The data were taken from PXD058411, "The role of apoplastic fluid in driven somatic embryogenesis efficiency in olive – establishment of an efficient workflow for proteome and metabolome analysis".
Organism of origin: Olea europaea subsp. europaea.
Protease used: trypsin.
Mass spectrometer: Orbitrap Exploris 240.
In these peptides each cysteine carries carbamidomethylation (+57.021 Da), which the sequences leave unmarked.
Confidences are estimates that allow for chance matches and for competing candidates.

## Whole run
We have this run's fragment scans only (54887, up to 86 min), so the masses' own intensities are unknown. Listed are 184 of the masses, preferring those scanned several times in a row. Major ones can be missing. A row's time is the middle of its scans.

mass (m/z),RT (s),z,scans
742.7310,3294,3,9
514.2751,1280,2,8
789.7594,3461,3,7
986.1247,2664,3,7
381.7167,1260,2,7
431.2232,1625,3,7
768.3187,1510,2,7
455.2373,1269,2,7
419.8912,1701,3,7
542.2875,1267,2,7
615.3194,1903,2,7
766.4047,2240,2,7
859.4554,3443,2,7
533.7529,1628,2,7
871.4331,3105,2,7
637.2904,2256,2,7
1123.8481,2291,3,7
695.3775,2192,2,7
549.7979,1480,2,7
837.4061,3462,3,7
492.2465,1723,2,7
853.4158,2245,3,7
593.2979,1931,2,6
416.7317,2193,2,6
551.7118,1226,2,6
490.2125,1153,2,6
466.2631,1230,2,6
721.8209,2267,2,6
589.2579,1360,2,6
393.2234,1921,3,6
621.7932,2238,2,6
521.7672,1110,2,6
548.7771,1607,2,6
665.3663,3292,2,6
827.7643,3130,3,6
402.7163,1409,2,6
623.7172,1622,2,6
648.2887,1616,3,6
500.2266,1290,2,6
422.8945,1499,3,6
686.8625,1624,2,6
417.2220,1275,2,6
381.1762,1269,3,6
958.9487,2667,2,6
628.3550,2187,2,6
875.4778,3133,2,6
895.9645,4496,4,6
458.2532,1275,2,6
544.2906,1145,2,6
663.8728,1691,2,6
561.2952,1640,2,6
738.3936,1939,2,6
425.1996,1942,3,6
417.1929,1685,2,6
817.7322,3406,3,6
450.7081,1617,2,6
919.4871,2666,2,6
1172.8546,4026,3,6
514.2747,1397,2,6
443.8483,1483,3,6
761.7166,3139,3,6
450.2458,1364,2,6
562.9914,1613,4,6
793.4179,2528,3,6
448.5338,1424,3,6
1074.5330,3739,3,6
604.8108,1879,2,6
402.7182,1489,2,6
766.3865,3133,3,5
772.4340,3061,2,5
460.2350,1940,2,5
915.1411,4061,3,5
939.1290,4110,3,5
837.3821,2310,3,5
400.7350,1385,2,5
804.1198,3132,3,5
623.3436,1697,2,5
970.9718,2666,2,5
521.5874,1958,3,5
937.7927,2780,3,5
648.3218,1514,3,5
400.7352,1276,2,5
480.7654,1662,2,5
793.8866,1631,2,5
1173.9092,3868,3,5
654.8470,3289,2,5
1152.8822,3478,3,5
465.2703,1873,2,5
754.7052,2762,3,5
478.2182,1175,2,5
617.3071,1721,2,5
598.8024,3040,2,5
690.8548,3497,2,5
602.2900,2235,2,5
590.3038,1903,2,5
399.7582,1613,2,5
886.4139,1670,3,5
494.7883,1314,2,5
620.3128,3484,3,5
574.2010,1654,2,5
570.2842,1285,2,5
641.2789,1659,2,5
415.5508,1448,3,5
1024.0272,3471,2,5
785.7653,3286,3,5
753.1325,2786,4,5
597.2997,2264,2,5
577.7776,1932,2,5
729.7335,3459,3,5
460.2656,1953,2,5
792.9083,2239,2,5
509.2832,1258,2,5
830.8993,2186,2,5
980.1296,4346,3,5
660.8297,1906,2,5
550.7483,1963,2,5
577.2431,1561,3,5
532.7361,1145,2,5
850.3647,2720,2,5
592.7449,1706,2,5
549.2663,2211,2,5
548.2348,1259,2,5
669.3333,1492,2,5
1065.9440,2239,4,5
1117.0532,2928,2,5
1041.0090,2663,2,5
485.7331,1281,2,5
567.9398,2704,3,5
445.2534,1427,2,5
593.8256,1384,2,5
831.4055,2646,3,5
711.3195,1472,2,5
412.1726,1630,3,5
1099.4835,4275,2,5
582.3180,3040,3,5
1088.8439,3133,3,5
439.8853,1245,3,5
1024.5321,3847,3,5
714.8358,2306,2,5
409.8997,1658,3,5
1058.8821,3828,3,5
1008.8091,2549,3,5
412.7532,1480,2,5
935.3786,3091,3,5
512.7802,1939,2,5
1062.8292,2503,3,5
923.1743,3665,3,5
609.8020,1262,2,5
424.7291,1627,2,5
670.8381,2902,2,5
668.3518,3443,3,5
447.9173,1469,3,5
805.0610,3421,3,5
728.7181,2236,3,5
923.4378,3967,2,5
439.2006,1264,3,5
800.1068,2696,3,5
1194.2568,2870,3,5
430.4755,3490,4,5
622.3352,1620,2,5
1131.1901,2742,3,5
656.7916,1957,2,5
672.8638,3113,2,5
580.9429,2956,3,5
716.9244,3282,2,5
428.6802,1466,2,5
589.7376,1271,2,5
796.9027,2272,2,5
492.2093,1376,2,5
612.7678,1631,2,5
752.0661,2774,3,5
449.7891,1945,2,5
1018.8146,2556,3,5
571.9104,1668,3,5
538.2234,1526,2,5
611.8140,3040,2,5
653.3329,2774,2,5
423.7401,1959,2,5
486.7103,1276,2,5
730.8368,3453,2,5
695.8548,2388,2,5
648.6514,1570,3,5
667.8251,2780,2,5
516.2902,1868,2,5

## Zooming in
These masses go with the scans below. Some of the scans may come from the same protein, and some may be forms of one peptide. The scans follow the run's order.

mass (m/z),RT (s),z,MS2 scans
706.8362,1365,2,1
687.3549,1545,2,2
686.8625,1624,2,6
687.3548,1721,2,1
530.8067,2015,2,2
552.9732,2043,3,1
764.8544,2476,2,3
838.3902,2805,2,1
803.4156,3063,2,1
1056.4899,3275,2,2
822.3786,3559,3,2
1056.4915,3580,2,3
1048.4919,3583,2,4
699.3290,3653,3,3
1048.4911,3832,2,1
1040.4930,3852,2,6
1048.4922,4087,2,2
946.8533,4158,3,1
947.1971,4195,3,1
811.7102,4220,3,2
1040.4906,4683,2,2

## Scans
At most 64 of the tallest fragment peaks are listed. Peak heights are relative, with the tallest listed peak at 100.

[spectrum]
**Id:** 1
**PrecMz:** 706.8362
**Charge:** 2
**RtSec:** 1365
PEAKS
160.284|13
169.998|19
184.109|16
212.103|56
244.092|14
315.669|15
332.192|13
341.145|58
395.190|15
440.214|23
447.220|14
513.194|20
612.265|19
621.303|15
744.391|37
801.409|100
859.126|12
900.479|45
Annotation:
  184.109 int PN-CO
  212.103 int PN
  244.092 int NE
  332.192 y3
  341.145 int PNE
  440.214 int PNEV
  447.220 y4
  513.194 b5
  612.265 b6
  744.391 y7
  801.409 y8
  900.479 y9
Best hit: GDPNEVGPSLDNAK
P(correct): 0.90

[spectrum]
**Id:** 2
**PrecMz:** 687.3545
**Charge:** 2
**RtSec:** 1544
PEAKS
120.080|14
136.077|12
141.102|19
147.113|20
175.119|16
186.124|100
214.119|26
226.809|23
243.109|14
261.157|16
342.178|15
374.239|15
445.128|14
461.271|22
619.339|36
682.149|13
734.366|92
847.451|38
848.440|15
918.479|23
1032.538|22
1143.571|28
Annotation:
  147.113 y1
  186.124 a2
  214.119 b2
  243.109 int QN
  261.157 y3
  342.178 b3
  374.239 y4
  461.271 y5
  619.339 y7
  734.366 y8
  847.451 y9
  918.479 y10
  1032.538 y11
  1143.571 y12-NH3
Best hit: NVQNALN[Deamidated]SASLGGK
P(correct): 0.99

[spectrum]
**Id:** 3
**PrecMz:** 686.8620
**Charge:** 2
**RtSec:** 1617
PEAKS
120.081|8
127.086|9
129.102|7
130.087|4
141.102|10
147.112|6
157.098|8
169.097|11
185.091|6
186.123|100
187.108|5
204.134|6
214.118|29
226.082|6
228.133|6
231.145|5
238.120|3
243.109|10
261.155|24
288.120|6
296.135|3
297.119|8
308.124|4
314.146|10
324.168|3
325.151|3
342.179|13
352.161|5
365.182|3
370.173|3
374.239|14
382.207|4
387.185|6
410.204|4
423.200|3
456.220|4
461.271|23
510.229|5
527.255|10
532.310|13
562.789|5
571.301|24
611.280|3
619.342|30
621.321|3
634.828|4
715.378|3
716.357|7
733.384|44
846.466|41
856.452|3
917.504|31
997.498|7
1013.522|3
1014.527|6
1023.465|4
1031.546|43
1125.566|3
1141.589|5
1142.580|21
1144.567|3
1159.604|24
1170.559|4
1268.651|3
Compared with scan 2, this peptide measures about 0.99 Da lighter. The peaks in common include that scan's b2, b3, y1, y3, y4, y5 and y7. Moved by the same mass: that scan's y8 to 733.384, y9 to 846.466, y10 to 917.504, y11 to 1031.546.
Annotation:
  129.102 y1-H2O
  130.087 y1-NH3
  147.112 y1
  186.123 a2
  187.108 y2-NH3
  204.134 y2
  214.118 b2
  228.133 int VQ
  243.109 int QN
  261.155 y3
  314.146 int QNA
  324.168 b3-H2O
  325.151 b3-NH3
  342.179 b3
  374.239 y4
  456.220 b4
  461.271 y5
  510.229 b5-NH3
  527.255 b5
  532.310 y6
  571.301 y12-H2O++
  619.342 y7
  621.321 y13-NH3++
  715.378 y8-H2O
  716.357 y8-NH3
  733.384 y8
  846.466 y9
  917.504 y10
  1014.527 y11-NH3
  1031.546 y11
  1141.589 y12-H2O
  1142.580 y12-NH3
  1159.604 y12
Best hit: NVQNALNSASLGGK
P(correct): 0.99

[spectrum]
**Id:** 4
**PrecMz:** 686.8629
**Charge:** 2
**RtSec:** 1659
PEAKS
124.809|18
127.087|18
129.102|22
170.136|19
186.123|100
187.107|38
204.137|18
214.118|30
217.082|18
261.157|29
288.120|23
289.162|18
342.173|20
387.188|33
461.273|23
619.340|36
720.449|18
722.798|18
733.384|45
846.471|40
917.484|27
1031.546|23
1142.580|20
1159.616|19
The same precursor as scan 3. The peaks in common include scan 3's y2, y3, y5, y7, y8, y9, y11 and y12.
Annotation:
  129.102 y1-H2O
  186.123 a2
  187.107 y2-NH3
  204.137 y2
  214.118 b2
  261.157 y3
  342.173 b3
  461.273 y5
  619.340 y7
  733.384 y8
  846.471 y9
  1031.546 y11
  1142.580 y12-NH3
  1159.616 y12
Best hit: NVQNALNSASLGGK
P(correct): 0.99

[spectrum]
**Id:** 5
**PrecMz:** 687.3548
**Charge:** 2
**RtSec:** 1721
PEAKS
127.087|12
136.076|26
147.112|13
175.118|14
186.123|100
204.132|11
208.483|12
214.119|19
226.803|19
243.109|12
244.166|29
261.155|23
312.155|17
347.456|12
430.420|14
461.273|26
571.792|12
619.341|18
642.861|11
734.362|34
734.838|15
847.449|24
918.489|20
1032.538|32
The same precursor as scan 2, but 3 min later. Shared peaks include scan 2's y1, y3, y5, y7, y8, y9, y10 and y11.
Annotation:
  147.112 y1
  186.123 a2
  204.132 y2
  214.119 b2
  243.109 int QN
  261.155 y3
  461.273 y5
  571.792 y12-H2O++
  619.341 y7
  734.362 y8
  847.449 y9
  918.489 y10
  1032.538 y11
Best hit: NVQNALN[Deamidated]SASLGGK
P(correct): 0.99

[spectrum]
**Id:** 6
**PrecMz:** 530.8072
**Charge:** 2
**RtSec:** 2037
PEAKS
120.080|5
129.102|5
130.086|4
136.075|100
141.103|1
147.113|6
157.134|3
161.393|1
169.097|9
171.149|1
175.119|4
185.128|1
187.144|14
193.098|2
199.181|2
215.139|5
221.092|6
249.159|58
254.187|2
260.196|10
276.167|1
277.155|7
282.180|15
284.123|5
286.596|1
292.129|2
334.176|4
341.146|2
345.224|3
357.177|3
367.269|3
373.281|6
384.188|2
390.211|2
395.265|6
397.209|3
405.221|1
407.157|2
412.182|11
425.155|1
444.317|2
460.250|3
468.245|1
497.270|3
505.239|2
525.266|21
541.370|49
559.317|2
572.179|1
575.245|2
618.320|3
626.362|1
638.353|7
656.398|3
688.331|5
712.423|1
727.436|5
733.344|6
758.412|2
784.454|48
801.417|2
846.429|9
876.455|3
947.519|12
Annotation:
  129.102 y1-H2O
  130.086 y1-NH3
  136.075 immonium Y
  141.103 int PA-CO
  147.113 y1
  157.134 int AI-CO
  169.097 int PA
  185.128 int AI
  193.098 int YG-CO
  221.092 int YG
  249.159 a2
  260.196 y2
  277.155 b2
  282.180 int PAI
  284.123 int ADP
  292.129 int YGA
  334.176 b3
  341.146 int GADP
  373.281 y3
  395.265 int PAII
  397.209 int DPAI
  407.157 int YGAD
  444.317 y4
  541.370 y5
  656.398 y6
  688.331 b7
  727.436 y7
  784.454 y8
  801.417 b8
  947.519 y9
Best hit: LYGADPAIIK
P(correct): 0.99

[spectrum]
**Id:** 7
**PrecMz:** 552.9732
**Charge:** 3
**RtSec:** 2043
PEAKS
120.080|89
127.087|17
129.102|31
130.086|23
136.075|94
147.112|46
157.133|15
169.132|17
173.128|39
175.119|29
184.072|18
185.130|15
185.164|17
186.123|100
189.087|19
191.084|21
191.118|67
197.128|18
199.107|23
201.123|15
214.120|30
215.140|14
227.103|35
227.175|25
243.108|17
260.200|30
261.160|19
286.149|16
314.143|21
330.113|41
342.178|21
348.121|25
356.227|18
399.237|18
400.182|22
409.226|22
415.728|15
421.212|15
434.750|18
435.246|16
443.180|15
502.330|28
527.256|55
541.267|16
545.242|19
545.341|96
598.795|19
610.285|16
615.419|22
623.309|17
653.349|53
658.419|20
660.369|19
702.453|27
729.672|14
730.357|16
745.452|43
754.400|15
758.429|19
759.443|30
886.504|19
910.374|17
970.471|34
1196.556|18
Against scan 4, this peptide measures about 284.19 Da heavier. Shared peaks include that scan's b2 and b3. Shifted by that mass: scan 4's y3 to 545.341 (y5 here), y5 to 745.452 (y7 here).
Annotation:
  129.102 y1-H2O
  130.086 y1-NH3
  147.112 y1
  186.123 a2
  214.120 b2
  260.200 y2
  286.149 int GGK[Carbamyl]
  342.178 b3
  399.237 int LGGK[Carbamyl]
  527.256 b5
  545.341 y5
  623.309 b6-NH3
  658.419 y6
  745.452 y7
  886.504 y9-NH3
Best hit: NVQNALNSASLGGK[Carbamyl]IK
P(correct): 0.90

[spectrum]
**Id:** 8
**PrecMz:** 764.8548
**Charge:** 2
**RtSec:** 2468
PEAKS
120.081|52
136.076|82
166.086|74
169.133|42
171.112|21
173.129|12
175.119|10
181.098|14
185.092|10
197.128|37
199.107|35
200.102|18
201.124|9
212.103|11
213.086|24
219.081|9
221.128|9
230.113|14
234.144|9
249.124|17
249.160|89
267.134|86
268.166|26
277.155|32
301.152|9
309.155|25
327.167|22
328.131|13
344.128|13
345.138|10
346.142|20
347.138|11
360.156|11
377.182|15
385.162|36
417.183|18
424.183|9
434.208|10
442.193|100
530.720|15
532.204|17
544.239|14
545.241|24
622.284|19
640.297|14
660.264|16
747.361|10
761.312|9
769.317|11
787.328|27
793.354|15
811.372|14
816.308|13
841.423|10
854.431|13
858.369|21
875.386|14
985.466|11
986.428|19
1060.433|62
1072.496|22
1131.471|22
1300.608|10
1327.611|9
Annotation:
  136.076 immonium Y
  234.144 y2
  344.128 b3
  544.239 b5
  854.431 y8
  985.466 y9
  1072.496 y10
  1300.608 y12
Best hit: MPDLSMTYDAGLSK
P(correct): 0.75

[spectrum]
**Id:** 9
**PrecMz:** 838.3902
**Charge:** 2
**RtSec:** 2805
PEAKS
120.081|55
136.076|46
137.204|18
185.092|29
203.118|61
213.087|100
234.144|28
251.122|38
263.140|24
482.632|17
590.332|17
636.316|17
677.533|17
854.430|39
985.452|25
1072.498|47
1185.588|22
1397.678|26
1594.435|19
Annotation:
  120.081 immonium F
  136.076 immonium Y
  185.092 int PD-CO
  213.087 int PD
  234.144 y2
  251.122 a2
  854.430 y8
  985.452 y9
  1072.498 y10
  1185.588 y11
  1397.678 y13
Best hit: FMPDLSMTYDAGLSK
P(correct): 0.90

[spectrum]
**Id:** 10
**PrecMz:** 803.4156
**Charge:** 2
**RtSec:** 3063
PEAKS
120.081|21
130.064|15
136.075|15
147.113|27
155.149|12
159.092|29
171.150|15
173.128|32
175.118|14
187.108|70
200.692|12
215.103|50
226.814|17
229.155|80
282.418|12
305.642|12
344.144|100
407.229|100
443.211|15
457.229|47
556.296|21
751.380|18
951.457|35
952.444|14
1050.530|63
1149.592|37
Annotation:
  136.075 immonium Y
  147.113 y1
  159.092 immonium W
  187.108 a2
  215.103 b2
  344.144 b3
  407.229 y3
  457.229 b4
  556.296 b5
  751.380 y6
  951.457 y8
  1050.530 y9
  1149.592 y10
Best hit: DVEIVVAETGWPYK
P(correct): 0.99

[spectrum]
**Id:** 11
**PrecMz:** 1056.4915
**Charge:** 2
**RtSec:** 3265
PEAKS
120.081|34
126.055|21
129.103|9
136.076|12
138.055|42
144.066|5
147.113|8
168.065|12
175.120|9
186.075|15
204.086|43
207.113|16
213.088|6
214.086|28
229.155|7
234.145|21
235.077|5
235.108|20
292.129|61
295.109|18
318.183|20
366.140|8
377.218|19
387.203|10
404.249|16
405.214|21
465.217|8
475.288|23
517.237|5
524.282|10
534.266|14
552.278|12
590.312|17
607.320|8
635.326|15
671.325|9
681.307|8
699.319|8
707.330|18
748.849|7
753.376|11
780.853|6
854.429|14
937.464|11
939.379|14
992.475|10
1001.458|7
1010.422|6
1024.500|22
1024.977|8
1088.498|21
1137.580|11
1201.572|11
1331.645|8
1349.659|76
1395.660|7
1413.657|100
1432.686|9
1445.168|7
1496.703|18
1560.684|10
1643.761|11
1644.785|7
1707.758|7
Annotation:
  120.081 immonium F
  129.103 y1-H2O
  136.076 immonium Y
  147.113 y1
  207.113 a2
  213.088 int PD
  234.145 y2
  235.077 int SM[Oxidation]
  235.108 b2
  292.129 b3
  295.109 int FM[Oxidation]
  318.183 int FGL
  377.218 a4
  387.203 b4-H2O
  404.249 y4
  405.214 b4
  465.217 int GLFM[Oxidation]
  475.288 y5
  534.266 b5-H2O
  552.278 b5
  590.312 y6
  671.325 a6
  681.307 b6-H2O
  699.319 b6
  707.330 y13++
  748.849 y14-CH4SO++
  753.376 y7
  780.853 y14++
  854.429 y8
  937.464 y9-CH4SO
  1001.458 y9
  1024.500 y10-CH4SO
  1088.498 y10
  1137.580 y11-CH4SO
  1201.572 y11
  1349.659 y13-CH4SO
  1395.660 y13-H2O
  1413.657 y13
  1496.703 y14-CH4SO
  1560.684 y14
  1643.761 y15-CH4SO
  1707.758 y15
Best hit: SFGLFM[Oxidation]PDLSM[Oxidation]TYDAGLSK
P(correct): 0.99

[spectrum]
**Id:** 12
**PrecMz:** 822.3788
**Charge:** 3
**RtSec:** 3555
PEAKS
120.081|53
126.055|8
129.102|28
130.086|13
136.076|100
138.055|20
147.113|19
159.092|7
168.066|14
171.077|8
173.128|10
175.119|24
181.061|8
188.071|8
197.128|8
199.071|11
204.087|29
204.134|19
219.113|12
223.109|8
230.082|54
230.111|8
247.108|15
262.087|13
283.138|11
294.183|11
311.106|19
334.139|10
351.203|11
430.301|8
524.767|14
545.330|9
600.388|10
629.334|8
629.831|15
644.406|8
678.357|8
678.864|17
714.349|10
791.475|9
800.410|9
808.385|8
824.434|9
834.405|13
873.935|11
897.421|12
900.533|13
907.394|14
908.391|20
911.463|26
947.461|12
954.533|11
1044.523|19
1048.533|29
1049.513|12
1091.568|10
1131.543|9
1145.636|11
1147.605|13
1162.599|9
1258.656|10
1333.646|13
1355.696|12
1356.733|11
Annotation:
  120.081 immonium F
  129.102 y1-H2O
  130.086 y1-NH3
  136.076 immonium Y
  147.113 y1
  247.108 b2-CH4SO
  294.183 y2
  311.106 b2
  334.139 int FDA
  351.203 y3
  524.767 y10++
  824.434 y8
  873.935 y17++
  911.463 y9
  947.461 y18++
  1048.533 y10
  1147.605 y11
  1333.646 y13
Best hit: YM[Oxidation]NM[Oxidation]FDAQVDAVHSALSAMGFK
P(correct): 0.90

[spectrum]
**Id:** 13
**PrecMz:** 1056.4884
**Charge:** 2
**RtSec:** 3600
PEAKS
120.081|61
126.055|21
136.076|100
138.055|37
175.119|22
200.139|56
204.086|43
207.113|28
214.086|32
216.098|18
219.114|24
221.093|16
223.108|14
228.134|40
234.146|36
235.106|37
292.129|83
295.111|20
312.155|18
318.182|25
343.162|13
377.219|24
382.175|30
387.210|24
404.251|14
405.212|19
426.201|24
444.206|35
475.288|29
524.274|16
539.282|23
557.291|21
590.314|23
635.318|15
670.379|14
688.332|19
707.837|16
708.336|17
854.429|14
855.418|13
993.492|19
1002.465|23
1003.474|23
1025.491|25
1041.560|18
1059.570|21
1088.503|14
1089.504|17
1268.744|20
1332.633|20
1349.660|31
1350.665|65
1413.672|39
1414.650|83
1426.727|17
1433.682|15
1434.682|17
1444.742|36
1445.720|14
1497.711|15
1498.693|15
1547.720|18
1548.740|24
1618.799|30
Same precursor as scan 11, but 6 min later. Shared peaks include that scan's b4, y2, y4, y5, y6, y8, y10 and y13.
Annotation:
  120.081 immonium F
  136.076 immonium Y
  207.113 a2
  234.146 y2
  235.106 b2
  292.129 b3
  318.182 int FGL
  377.219 a4
  387.210 b4-H2O
  404.251 y4
  405.212 b4
  475.288 y5
  590.314 y6
  635.318 b6-CH4SO
  854.429 y8
  1088.503 y10
  1089.504 y10 M+1
  1349.660 y13-CH4SO
  1413.672 y13
Best hit: SFGLFM[Oxidation]PDLSM[Oxidation]TYDAGLSK
P(correct): 0.99

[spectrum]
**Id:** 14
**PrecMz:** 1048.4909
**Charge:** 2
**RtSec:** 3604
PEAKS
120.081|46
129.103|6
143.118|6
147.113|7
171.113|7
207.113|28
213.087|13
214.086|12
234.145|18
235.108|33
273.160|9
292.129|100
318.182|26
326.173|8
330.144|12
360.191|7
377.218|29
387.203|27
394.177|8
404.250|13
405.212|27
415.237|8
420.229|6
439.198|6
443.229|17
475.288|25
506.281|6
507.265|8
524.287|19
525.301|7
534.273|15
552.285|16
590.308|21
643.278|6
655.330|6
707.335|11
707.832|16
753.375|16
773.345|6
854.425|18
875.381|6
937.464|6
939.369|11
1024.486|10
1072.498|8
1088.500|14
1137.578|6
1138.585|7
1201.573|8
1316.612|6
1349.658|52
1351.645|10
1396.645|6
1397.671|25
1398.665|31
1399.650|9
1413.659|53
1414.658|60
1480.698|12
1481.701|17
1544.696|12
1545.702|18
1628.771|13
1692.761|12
Against scan 13, the neutral mass is about 15.99 Da lighter. The peaks in common include scan 13's b4, y2, y4, y5, y6, y8, y10 and y13.
Annotation:
  120.081 immonium F
  129.103 y1-H2O
  143.118 int GL-CO
  147.113 y1
  171.113 int GL
  207.113 a2
  213.087 int PD
  234.145 y2
  235.108 b2
  292.129 b3
  318.182 int FGL
  326.173 int PDL
  377.218 a4
  387.203 b4-H2O
  404.250 y4
  405.212 b4
  475.288 y5
  524.287 a5
  534.273 b5-H2O
  552.285 b5
  590.308 y6
  707.335 y13++
  707.832 y13++ M+1
  753.375 y7
  854.425 y8
  937.464 y9-CH4SO
  1088.500 y10
  1137.578 y11-CH4SO
  1138.585 y11-CH4SO M+1
  1201.573 y11
  1316.612 y12
  1349.658 y13-CH4SO
  1396.645 y13-NH3
  1413.659 y13
  1414.658 y13 M+1
  1480.698 y14-CH4SO
  1481.701 y14-CH4SO M+1
  1544.696 y14
  1545.702 y14 M+1
Best hit: SFGLFMPDLSM[Oxidation]TYDAGLSK
P(correct): 0.99

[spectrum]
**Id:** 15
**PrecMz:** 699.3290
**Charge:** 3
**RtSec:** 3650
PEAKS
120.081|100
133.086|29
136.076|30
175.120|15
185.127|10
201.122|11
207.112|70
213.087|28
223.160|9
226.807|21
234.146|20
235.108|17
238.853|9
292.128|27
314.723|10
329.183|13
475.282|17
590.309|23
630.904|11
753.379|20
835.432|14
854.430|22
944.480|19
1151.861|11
The same neutral mass as scan 14, in a different charge state. A modification may sit on another residue here, which would move the fragments between the two sites. Recurring here: that scan's b2, b3, y2, y5, y6, y7 and y8.
Annotation:
  120.081 immonium F
  136.076 immonium Y
  201.122 int LS
  207.112 a2
  213.087 int PD
  234.146 y2
  235.108 b2
  292.128 b3
  329.183 int AGLS
  475.282 y5
  590.309 y6
  753.379 y7
  854.430 y8
Best hit: SFGLFM[Oxidation]PDLSMTYDAGLSK
P(correct): 0.55
Other contenders: SFGLFMPDLSM[Oxidation]TYDAGLSK (confidence 0.35)
The peaks do not settle the modification site.

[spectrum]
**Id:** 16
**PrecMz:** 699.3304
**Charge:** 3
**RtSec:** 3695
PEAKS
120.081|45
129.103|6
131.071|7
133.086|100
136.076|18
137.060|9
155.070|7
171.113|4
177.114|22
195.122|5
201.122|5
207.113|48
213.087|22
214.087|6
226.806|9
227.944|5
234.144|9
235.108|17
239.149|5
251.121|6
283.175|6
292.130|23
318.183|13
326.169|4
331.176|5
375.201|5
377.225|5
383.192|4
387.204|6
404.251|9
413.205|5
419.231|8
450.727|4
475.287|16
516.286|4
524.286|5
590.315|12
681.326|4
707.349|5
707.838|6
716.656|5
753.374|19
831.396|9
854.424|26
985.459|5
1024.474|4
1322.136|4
Same neutral mass as scan 14, in a different charge state, but 2 min later. A modification may sit on another residue here, which would move the fragments between the two sites. Recurring here: scan 14's b2, b3, y2, y4, y5, y6, y7 and y8.
Annotation:
  120.081 immonium F
  129.103 y1-H2O
  136.076 immonium Y
  171.113 int GL
  201.122 int LS
  207.113 a2
  213.087 int PD
  214.087 int PD M+1
  234.144 y2
  235.108 b2
  292.130 b3
  318.183 int FGL
  326.169 int PDL
  387.204 b4-H2O
  404.251 y4
  413.205 int PDLS
  475.287 y5
  590.315 y6
  753.374 y7
  854.424 y8
  985.459 y9
  1024.474 b9
Best hit: SFGLFM[Oxidation]PDLSMTYDAGLSK
P(correct): 0.95

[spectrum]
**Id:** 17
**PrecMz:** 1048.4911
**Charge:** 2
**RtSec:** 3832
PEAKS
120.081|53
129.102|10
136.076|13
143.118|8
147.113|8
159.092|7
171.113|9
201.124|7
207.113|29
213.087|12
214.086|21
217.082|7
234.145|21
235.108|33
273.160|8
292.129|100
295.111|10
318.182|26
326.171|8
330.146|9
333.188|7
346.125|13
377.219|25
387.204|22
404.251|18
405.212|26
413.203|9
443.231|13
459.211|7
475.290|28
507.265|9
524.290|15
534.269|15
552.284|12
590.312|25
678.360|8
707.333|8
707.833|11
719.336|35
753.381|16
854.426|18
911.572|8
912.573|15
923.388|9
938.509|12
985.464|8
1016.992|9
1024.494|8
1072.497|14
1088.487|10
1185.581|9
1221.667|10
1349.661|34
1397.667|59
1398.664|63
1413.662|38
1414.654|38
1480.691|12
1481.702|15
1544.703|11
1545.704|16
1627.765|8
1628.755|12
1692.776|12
The same precursor as scan 14, but 4 min later. A modification may sit on another residue here, which would move the fragments between the two sites. Recurring here: that scan's y1, y2, y4, y5, y6, y7, y8 and y14.
Annotation:
  120.081 immonium F
  129.102 y1-H2O
  136.076 immonium Y
  143.118 int GL-CO
  147.113 y1
  171.113 int GL
  201.124 int LS
  207.113 a2
  213.087 int PD
  234.145 y2
  235.108 b2
  292.129 b3
  295.111 int FM[Oxidation]
  318.182 int FGL
  326.171 int PDL
  377.219 a4
  387.204 b4-H2O
  404.251 y4
  405.212 b4
  413.203 int PDLS
  475.290 y5
  524.290 a5
  534.269 b5-H2O
  552.284 b5
  590.312 y6
  753.381 y7
  854.426 y8
  985.464 y9
  1024.494 b9
  1072.497 y10
  1185.581 y11
  1397.667 y13
  1398.664 y13 M+1
  1480.691 y14-CH4SO
  1481.702 y14-CH4SO M+1
  1544.703 y14
  1545.704 y14 M+1
  1627.765 y15-CH4SO
  1628.755 y15-CH4SO M+1
Best hit: SFGLFM[Oxidation]PDLSMTYDAGLSK
P(correct): 0.90
Other contenders: SFGLFMP[Oxidation]DLSMTYDAGLSK (confidence 0.10)
The peaks do not settle the modification site.

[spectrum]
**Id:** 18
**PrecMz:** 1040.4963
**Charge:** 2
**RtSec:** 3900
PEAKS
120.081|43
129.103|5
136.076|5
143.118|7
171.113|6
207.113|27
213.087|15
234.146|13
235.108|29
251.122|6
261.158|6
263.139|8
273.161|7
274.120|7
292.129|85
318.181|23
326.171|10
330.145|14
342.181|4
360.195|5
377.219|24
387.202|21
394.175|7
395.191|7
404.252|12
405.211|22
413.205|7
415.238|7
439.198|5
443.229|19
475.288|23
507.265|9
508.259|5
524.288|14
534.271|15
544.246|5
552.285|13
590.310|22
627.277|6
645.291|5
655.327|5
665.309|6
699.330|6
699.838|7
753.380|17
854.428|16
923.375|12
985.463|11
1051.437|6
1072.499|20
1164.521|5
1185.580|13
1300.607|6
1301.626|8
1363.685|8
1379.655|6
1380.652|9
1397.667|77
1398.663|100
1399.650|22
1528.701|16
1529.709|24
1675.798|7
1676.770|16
Relative to scan 14, the neutral mass is about 15.99 Da lighter. The peaks in common include that scan's b4, b5, y2, y4, y5, y6, y7 and y8. Moved by the same mass, divided by the ion's charge: that scan's y10 to 1072.499, y11 to 1185.580, y12 to 1300.607, y13 to 1397.667, y13++ to 699.330.
Annotation:
  120.081 immonium F
  129.103 y1-H2O
  136.076 immonium Y
  143.118 int GL-CO
  171.113 int GL
  207.113 a2
  213.087 int PD
  234.146 y2
  235.108 b2
  261.158 int LF
  274.120 b3-H2O
  292.129 b3
  318.181 int FGL
  326.171 int PDL
  377.219 a4
  387.202 b4-H2O
  404.252 y4
  405.211 b4
  413.205 int PDLS
  475.288 y5
  524.288 a5
  534.271 b5-H2O
  544.246 int PDLSM
  552.285 b5
  590.310 y6
  645.291 int PDLSMT
  665.309 b6-H2O
  699.330 y13++
  699.838 y13++ M+1
  753.380 y7
  854.428 y8
  985.463 y9
  1072.499 y10
  1185.580 y11
  1300.607 y12
  1379.655 y13-H2O
  1380.652 y13-NH3
  1397.667 y13
  1398.663 y13 M+1
  1528.701 y14
  1529.709 y14 M+1
  1675.798 y15
Best hit: SFGLFMPDLSMTYDAGLSK
P(correct): 0.99

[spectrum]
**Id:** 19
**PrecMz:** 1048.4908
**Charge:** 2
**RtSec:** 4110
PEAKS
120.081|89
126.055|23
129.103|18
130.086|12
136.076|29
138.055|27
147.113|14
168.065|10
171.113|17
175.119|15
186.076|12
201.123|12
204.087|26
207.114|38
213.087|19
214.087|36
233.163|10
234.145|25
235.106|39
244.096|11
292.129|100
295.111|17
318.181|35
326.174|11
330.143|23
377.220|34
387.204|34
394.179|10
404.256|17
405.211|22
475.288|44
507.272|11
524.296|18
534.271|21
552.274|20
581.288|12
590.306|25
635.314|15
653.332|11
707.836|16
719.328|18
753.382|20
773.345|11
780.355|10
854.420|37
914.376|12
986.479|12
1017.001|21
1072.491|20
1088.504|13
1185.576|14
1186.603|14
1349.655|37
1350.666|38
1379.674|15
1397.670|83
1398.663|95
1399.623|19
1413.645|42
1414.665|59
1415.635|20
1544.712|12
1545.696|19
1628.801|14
The same precursor as scan 14, but 8 min later. A modification may sit on another residue here, which would move the fragments between the two sites. Shared peaks include that scan's y1, y2, y4, y5, y6, y7, y8 and y14.
Annotation:
  120.081 immonium F
  129.103 y1-H2O
  130.086 y1-NH3
  136.076 immonium Y
  147.113 y1
  171.113 int GL
  201.123 int LS
  207.114 a2
  213.087 int PD
  234.145 y2
  235.106 b2
  292.129 b3
  295.111 int FM[Oxidation]
  318.181 int FGL
  377.220 a4
  387.204 b4-H2O
  404.256 y4
  405.211 b4
  475.288 y5
  534.271 b5-H2O
  552.274 b5
  590.306 y6
  635.314 b6-CH4SO
  753.382 y7
  854.420 y8
  1072.491 y10
  1185.576 y11
  1379.674 y13-H2O
  1397.670 y13
  1398.663 y13 M+1
  1544.712 y14
Best hit: SFGLFM[Oxidation]PDLSMTYDAGLSK
P(correct): 0.95

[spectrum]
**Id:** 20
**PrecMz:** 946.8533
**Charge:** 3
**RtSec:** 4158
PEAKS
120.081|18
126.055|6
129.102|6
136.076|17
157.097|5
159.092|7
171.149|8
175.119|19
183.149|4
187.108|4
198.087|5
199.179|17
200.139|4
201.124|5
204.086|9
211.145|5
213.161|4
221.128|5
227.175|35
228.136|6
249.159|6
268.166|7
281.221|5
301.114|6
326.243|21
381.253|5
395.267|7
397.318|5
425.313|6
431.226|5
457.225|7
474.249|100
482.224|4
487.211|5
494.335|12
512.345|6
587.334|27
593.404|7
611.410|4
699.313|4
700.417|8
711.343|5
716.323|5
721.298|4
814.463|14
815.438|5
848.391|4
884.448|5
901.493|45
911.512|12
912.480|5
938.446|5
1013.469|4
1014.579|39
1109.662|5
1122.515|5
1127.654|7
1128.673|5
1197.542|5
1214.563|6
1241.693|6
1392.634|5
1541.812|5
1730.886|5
Annotation:
  129.102 int VG-CO
  157.097 int VG
  175.119 y1
  183.149 int LP-CO
  187.108 int VS
  199.179 a2
  200.139 int NL-CO
  201.124 int VT
  211.145 int LP
  213.161 int IV
  227.175 b2
  228.136 int NL
  301.114 int GNE
  326.243 b3
  395.267 int LLPA
  397.318 a4
  425.313 b4
  457.225 y4-NH3
  474.249 y4
  494.335 b5-H2O
  512.345 b5
  587.334 y5
  593.404 b6-H2O
  611.410 b6
  700.417 y6
  814.463 y7
  901.493 y8
  911.512 b9
  1014.579 y9
  1109.662 b11
  1127.654 y10
  1241.693 y11
  1541.812 y14
Best hit: IIVVSVGNEVVTSGDQNLLSNLLPAMR
P(correct): 0.99

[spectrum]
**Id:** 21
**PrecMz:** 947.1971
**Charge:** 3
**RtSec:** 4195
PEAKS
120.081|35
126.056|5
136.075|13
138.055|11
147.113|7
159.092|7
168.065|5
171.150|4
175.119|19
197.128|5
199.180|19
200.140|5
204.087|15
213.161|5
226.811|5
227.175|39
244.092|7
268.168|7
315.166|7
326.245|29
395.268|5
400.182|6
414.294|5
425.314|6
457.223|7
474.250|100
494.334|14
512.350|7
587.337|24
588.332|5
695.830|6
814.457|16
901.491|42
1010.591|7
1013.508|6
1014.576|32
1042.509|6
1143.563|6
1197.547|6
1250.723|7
Annotation:
  175.119 y1
  199.180 a2
  213.161 int IV
  227.175 b2
  244.092 int NE
  315.166 int LSN
  326.245 b3
  395.268 int LLPA
  400.182 int VGNE
  425.314 b4
  457.223 y4-NH3
  474.250 y4
  494.334 b5-H2O
  512.350 b5
  587.337 y5
  814.457 y7
  901.491 y8
  1010.591 b10
  1014.576 y9
Best hit: IIVVSVGNEVVTSGDQNLLSNLLPAMR picked at isotope +1
P(correct): 0.80
Other contenders: IIVVSVGNEVVTSGDQN[Deamidated]LLSNLLPAMR (confidence 0.05)
Deamidation and a 13C precursor both add about 1 Da.

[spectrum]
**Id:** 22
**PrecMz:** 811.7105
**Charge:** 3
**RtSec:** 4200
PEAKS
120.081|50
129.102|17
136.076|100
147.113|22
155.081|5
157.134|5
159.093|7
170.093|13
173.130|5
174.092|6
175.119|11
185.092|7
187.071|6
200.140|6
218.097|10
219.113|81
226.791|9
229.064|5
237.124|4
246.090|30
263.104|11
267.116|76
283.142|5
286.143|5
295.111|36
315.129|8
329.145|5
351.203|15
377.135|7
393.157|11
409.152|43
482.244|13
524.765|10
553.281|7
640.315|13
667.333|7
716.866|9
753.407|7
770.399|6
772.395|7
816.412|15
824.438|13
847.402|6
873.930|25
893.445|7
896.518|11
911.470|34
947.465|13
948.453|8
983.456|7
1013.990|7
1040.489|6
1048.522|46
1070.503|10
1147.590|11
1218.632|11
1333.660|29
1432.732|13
Compared with scan 12, this peptide measures about 32.00 Da lighter. Recurring here: that scan's y8, y9, y10, y10++, y11, y13, y17++ and y18++.
Annotation:
  120.081 immonium F
  129.102 y1-H2O
  136.076 immonium Y
  147.113 y1
  187.071 int DA
  218.097 int MN-CO
  246.090 int MN
  263.104 int FD
  267.116 a2
  286.143 int VDA
  295.111 b2
  315.129 int DAQ
  351.203 y3
  393.157 int NMF
  409.152 b3
  482.244 y4
  524.765 y10++
  553.281 y5
  640.315 y6
  667.333 y13++
  716.866 y14++
  753.407 y7
  772.395 y15-NH3++
  816.412 y16++
  824.438 y8
  873.930 y17++
  893.445 y9-H2O
  911.470 y9
  947.465 y18++
  1048.522 y10
  1147.590 y11
  1218.632 y12
  1333.660 y13
  1432.732 y14
Best hit: YMNMFDAQVDAVHSALSAMGFK
P(correct): 0.99

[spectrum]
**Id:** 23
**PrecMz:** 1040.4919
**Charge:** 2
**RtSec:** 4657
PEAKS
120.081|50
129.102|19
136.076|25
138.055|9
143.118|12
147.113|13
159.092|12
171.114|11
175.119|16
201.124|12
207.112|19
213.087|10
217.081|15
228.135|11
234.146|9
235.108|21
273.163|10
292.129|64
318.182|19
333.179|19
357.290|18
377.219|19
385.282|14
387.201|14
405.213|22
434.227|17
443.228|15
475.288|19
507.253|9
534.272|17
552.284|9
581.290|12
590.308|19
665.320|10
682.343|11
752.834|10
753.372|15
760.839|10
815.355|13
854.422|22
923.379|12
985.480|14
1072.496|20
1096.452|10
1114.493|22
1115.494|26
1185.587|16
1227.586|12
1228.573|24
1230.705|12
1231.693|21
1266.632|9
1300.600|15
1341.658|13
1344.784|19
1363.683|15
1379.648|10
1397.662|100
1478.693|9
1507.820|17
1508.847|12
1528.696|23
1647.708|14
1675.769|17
The same precursor as scan 18, but 13 min later. Recurring here: that scan's y8, y9, y10, y11, y12, y13, y14 and y15.
Annotation:
  120.081 immonium F
  129.102 y1-H2O
  136.076 immonium Y
  143.118 int GL-CO
  147.113 y1
  171.114 int GL
  201.124 int LS
  207.112 a2
  213.087 int PD
  234.146 y2
  235.108 b2
  292.129 b3
  318.182 int FGL
  377.219 a4
  387.201 b4-H2O
  405.213 b4
  475.288 y5
  534.272 b5-H2O
  552.284 b5
  590.308 y6
  665.320 b6-H2O
  753.372 y7
  854.422 y8
  985.480 y9
  1072.496 y10
  1185.587 y11
  1300.600 y12
  1379.648 y13-H2O
  1397.662 y13
  1528.696 y14
  1675.769 y15
Best hit: SFGLFMPDLSMTYDAGLSK
P(correct): 0.99

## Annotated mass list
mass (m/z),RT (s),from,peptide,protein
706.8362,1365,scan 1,GDPNEVGPSLDNAK,"glucan endo-1,3-beta-D-glucosidase (A0A8S0Q9V1)"
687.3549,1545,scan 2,NVQNALN[Deamidated]SASLGGK,"glucan endo-1,3-beta-D-glucosidase (A0A8S0Q9V1)"
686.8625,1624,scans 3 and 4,NVQNALNSASLGGK,"glucan endo-1,3-beta-D-glucosidase (A0A8S0Q9V1)"
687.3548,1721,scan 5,NVQNALN[Deamidated]SASLGGK,"glucan endo-1,3-beta-D-glucosidase (A0A8S0Q9V1)"
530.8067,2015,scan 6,LYGADPAIIK,"glucan endo-1,3-beta-D-glucosidase (A0A8S0Q9V1)"
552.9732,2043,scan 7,NVQNALNSASLGGK[Carbamyl]IK,"glucan endo-1,3-beta-D-glucosidase (A0A8S0Q9V1)"
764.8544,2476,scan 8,MPDLSMTYDAGLSK (uncertain),"a variant or close relative of glucan endo-1,3-beta-D-glucosidase (A0A8S0Q9V1), if the peptide is right"
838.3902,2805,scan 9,FMPDLSMTYDAGLSK,"a variant or close relative of glucan endo-1,3-beta-D-glucosidase (A0A8S0Q9V1)"
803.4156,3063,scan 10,DVEIVVAETGWPYK,"glucan endo-1,3-beta-D-glucosidase (A0A8S0Q9V1)"
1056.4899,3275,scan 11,SFGLFM[Oxidation]PDLSM[Oxidation]TYDAGLSK,"a variant or close relative of glucan endo-1,3-beta-D-glucosidase (A0A8S0Q9V1)"
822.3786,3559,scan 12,YM[Oxidation]NM[Oxidation]FDAQVDAVHSALSAMGFK,"glucan endo-1,3-beta-D-glucosidase (A0A8S0Q9V1)"
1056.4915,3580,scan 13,SFGLFM[Oxidation]PDLSM[Oxidation]TYDAGLSK,"a variant or close relative of glucan endo-1,3-beta-D-glucosidase (A0A8S0Q9V1)"
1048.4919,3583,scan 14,SFGLFMPDLSM[Oxidation]TYDAGLSK,"a variant or close relative of glucan endo-1,3-beta-D-glucosidase (A0A8S0Q9V1)"
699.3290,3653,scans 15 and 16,SFGLFM[Oxidation]PDLSMTYDAGLSK,"a variant or close relative of glucan endo-1,3-beta-D-glucosidase (A0A8S0Q9V1)"
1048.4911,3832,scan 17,SFGLFM[Oxidation]PDLSMTYDAGLSK (site uncertain),"a variant or close relative of glucan endo-1,3-beta-D-glucosidase (A0A8S0Q9V1)"
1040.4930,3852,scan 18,SFGLFMPDLSMTYDAGLSK,"a variant or close relative of glucan endo-1,3-beta-D-glucosidase (A0A8S0Q9V1)"
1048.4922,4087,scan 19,SFGLFM[Oxidation]PDLSMTYDAGLSK,"a variant or close relative of glucan endo-1,3-beta-D-glucosidase (A0A8S0Q9V1)"
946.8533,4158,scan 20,IIVVSVGNEVVTSGDQNLLSNLLPAMR,"glucan endo-1,3-beta-D-glucosidase (A0A8S0Q9V1)"
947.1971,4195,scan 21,IIVVSVGNEVVTSGDQNLLSNLLPAMR picked at isotope +1 (uncertain),"glucan endo-1,3-beta-D-glucosidase (A0A8S0Q9V1)"
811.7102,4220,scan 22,YMNMFDAQVDAVHSALSAMGFK,"glucan endo-1,3-beta-D-glucosidase (A0A8S0Q9V1)"
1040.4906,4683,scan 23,SFGLFMPDLSMTYDAGLSK,"a variant or close relative of glucan endo-1,3-beta-D-glucosidase (A0A8S0Q9V1)"

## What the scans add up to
- Scans 1, 2, 3, 4, 5, 6, 7, 9, 10, 11, 12, 13, 14, 15, 16, 17, 18, 19, 20, 21, 22 and 23: 9 peptides of glucan endo-1,3-beta-D-glucosidase (OLEA9_A035282, A0A8S0Q9V1) or of its close relatives. Scan 8 may belong here too.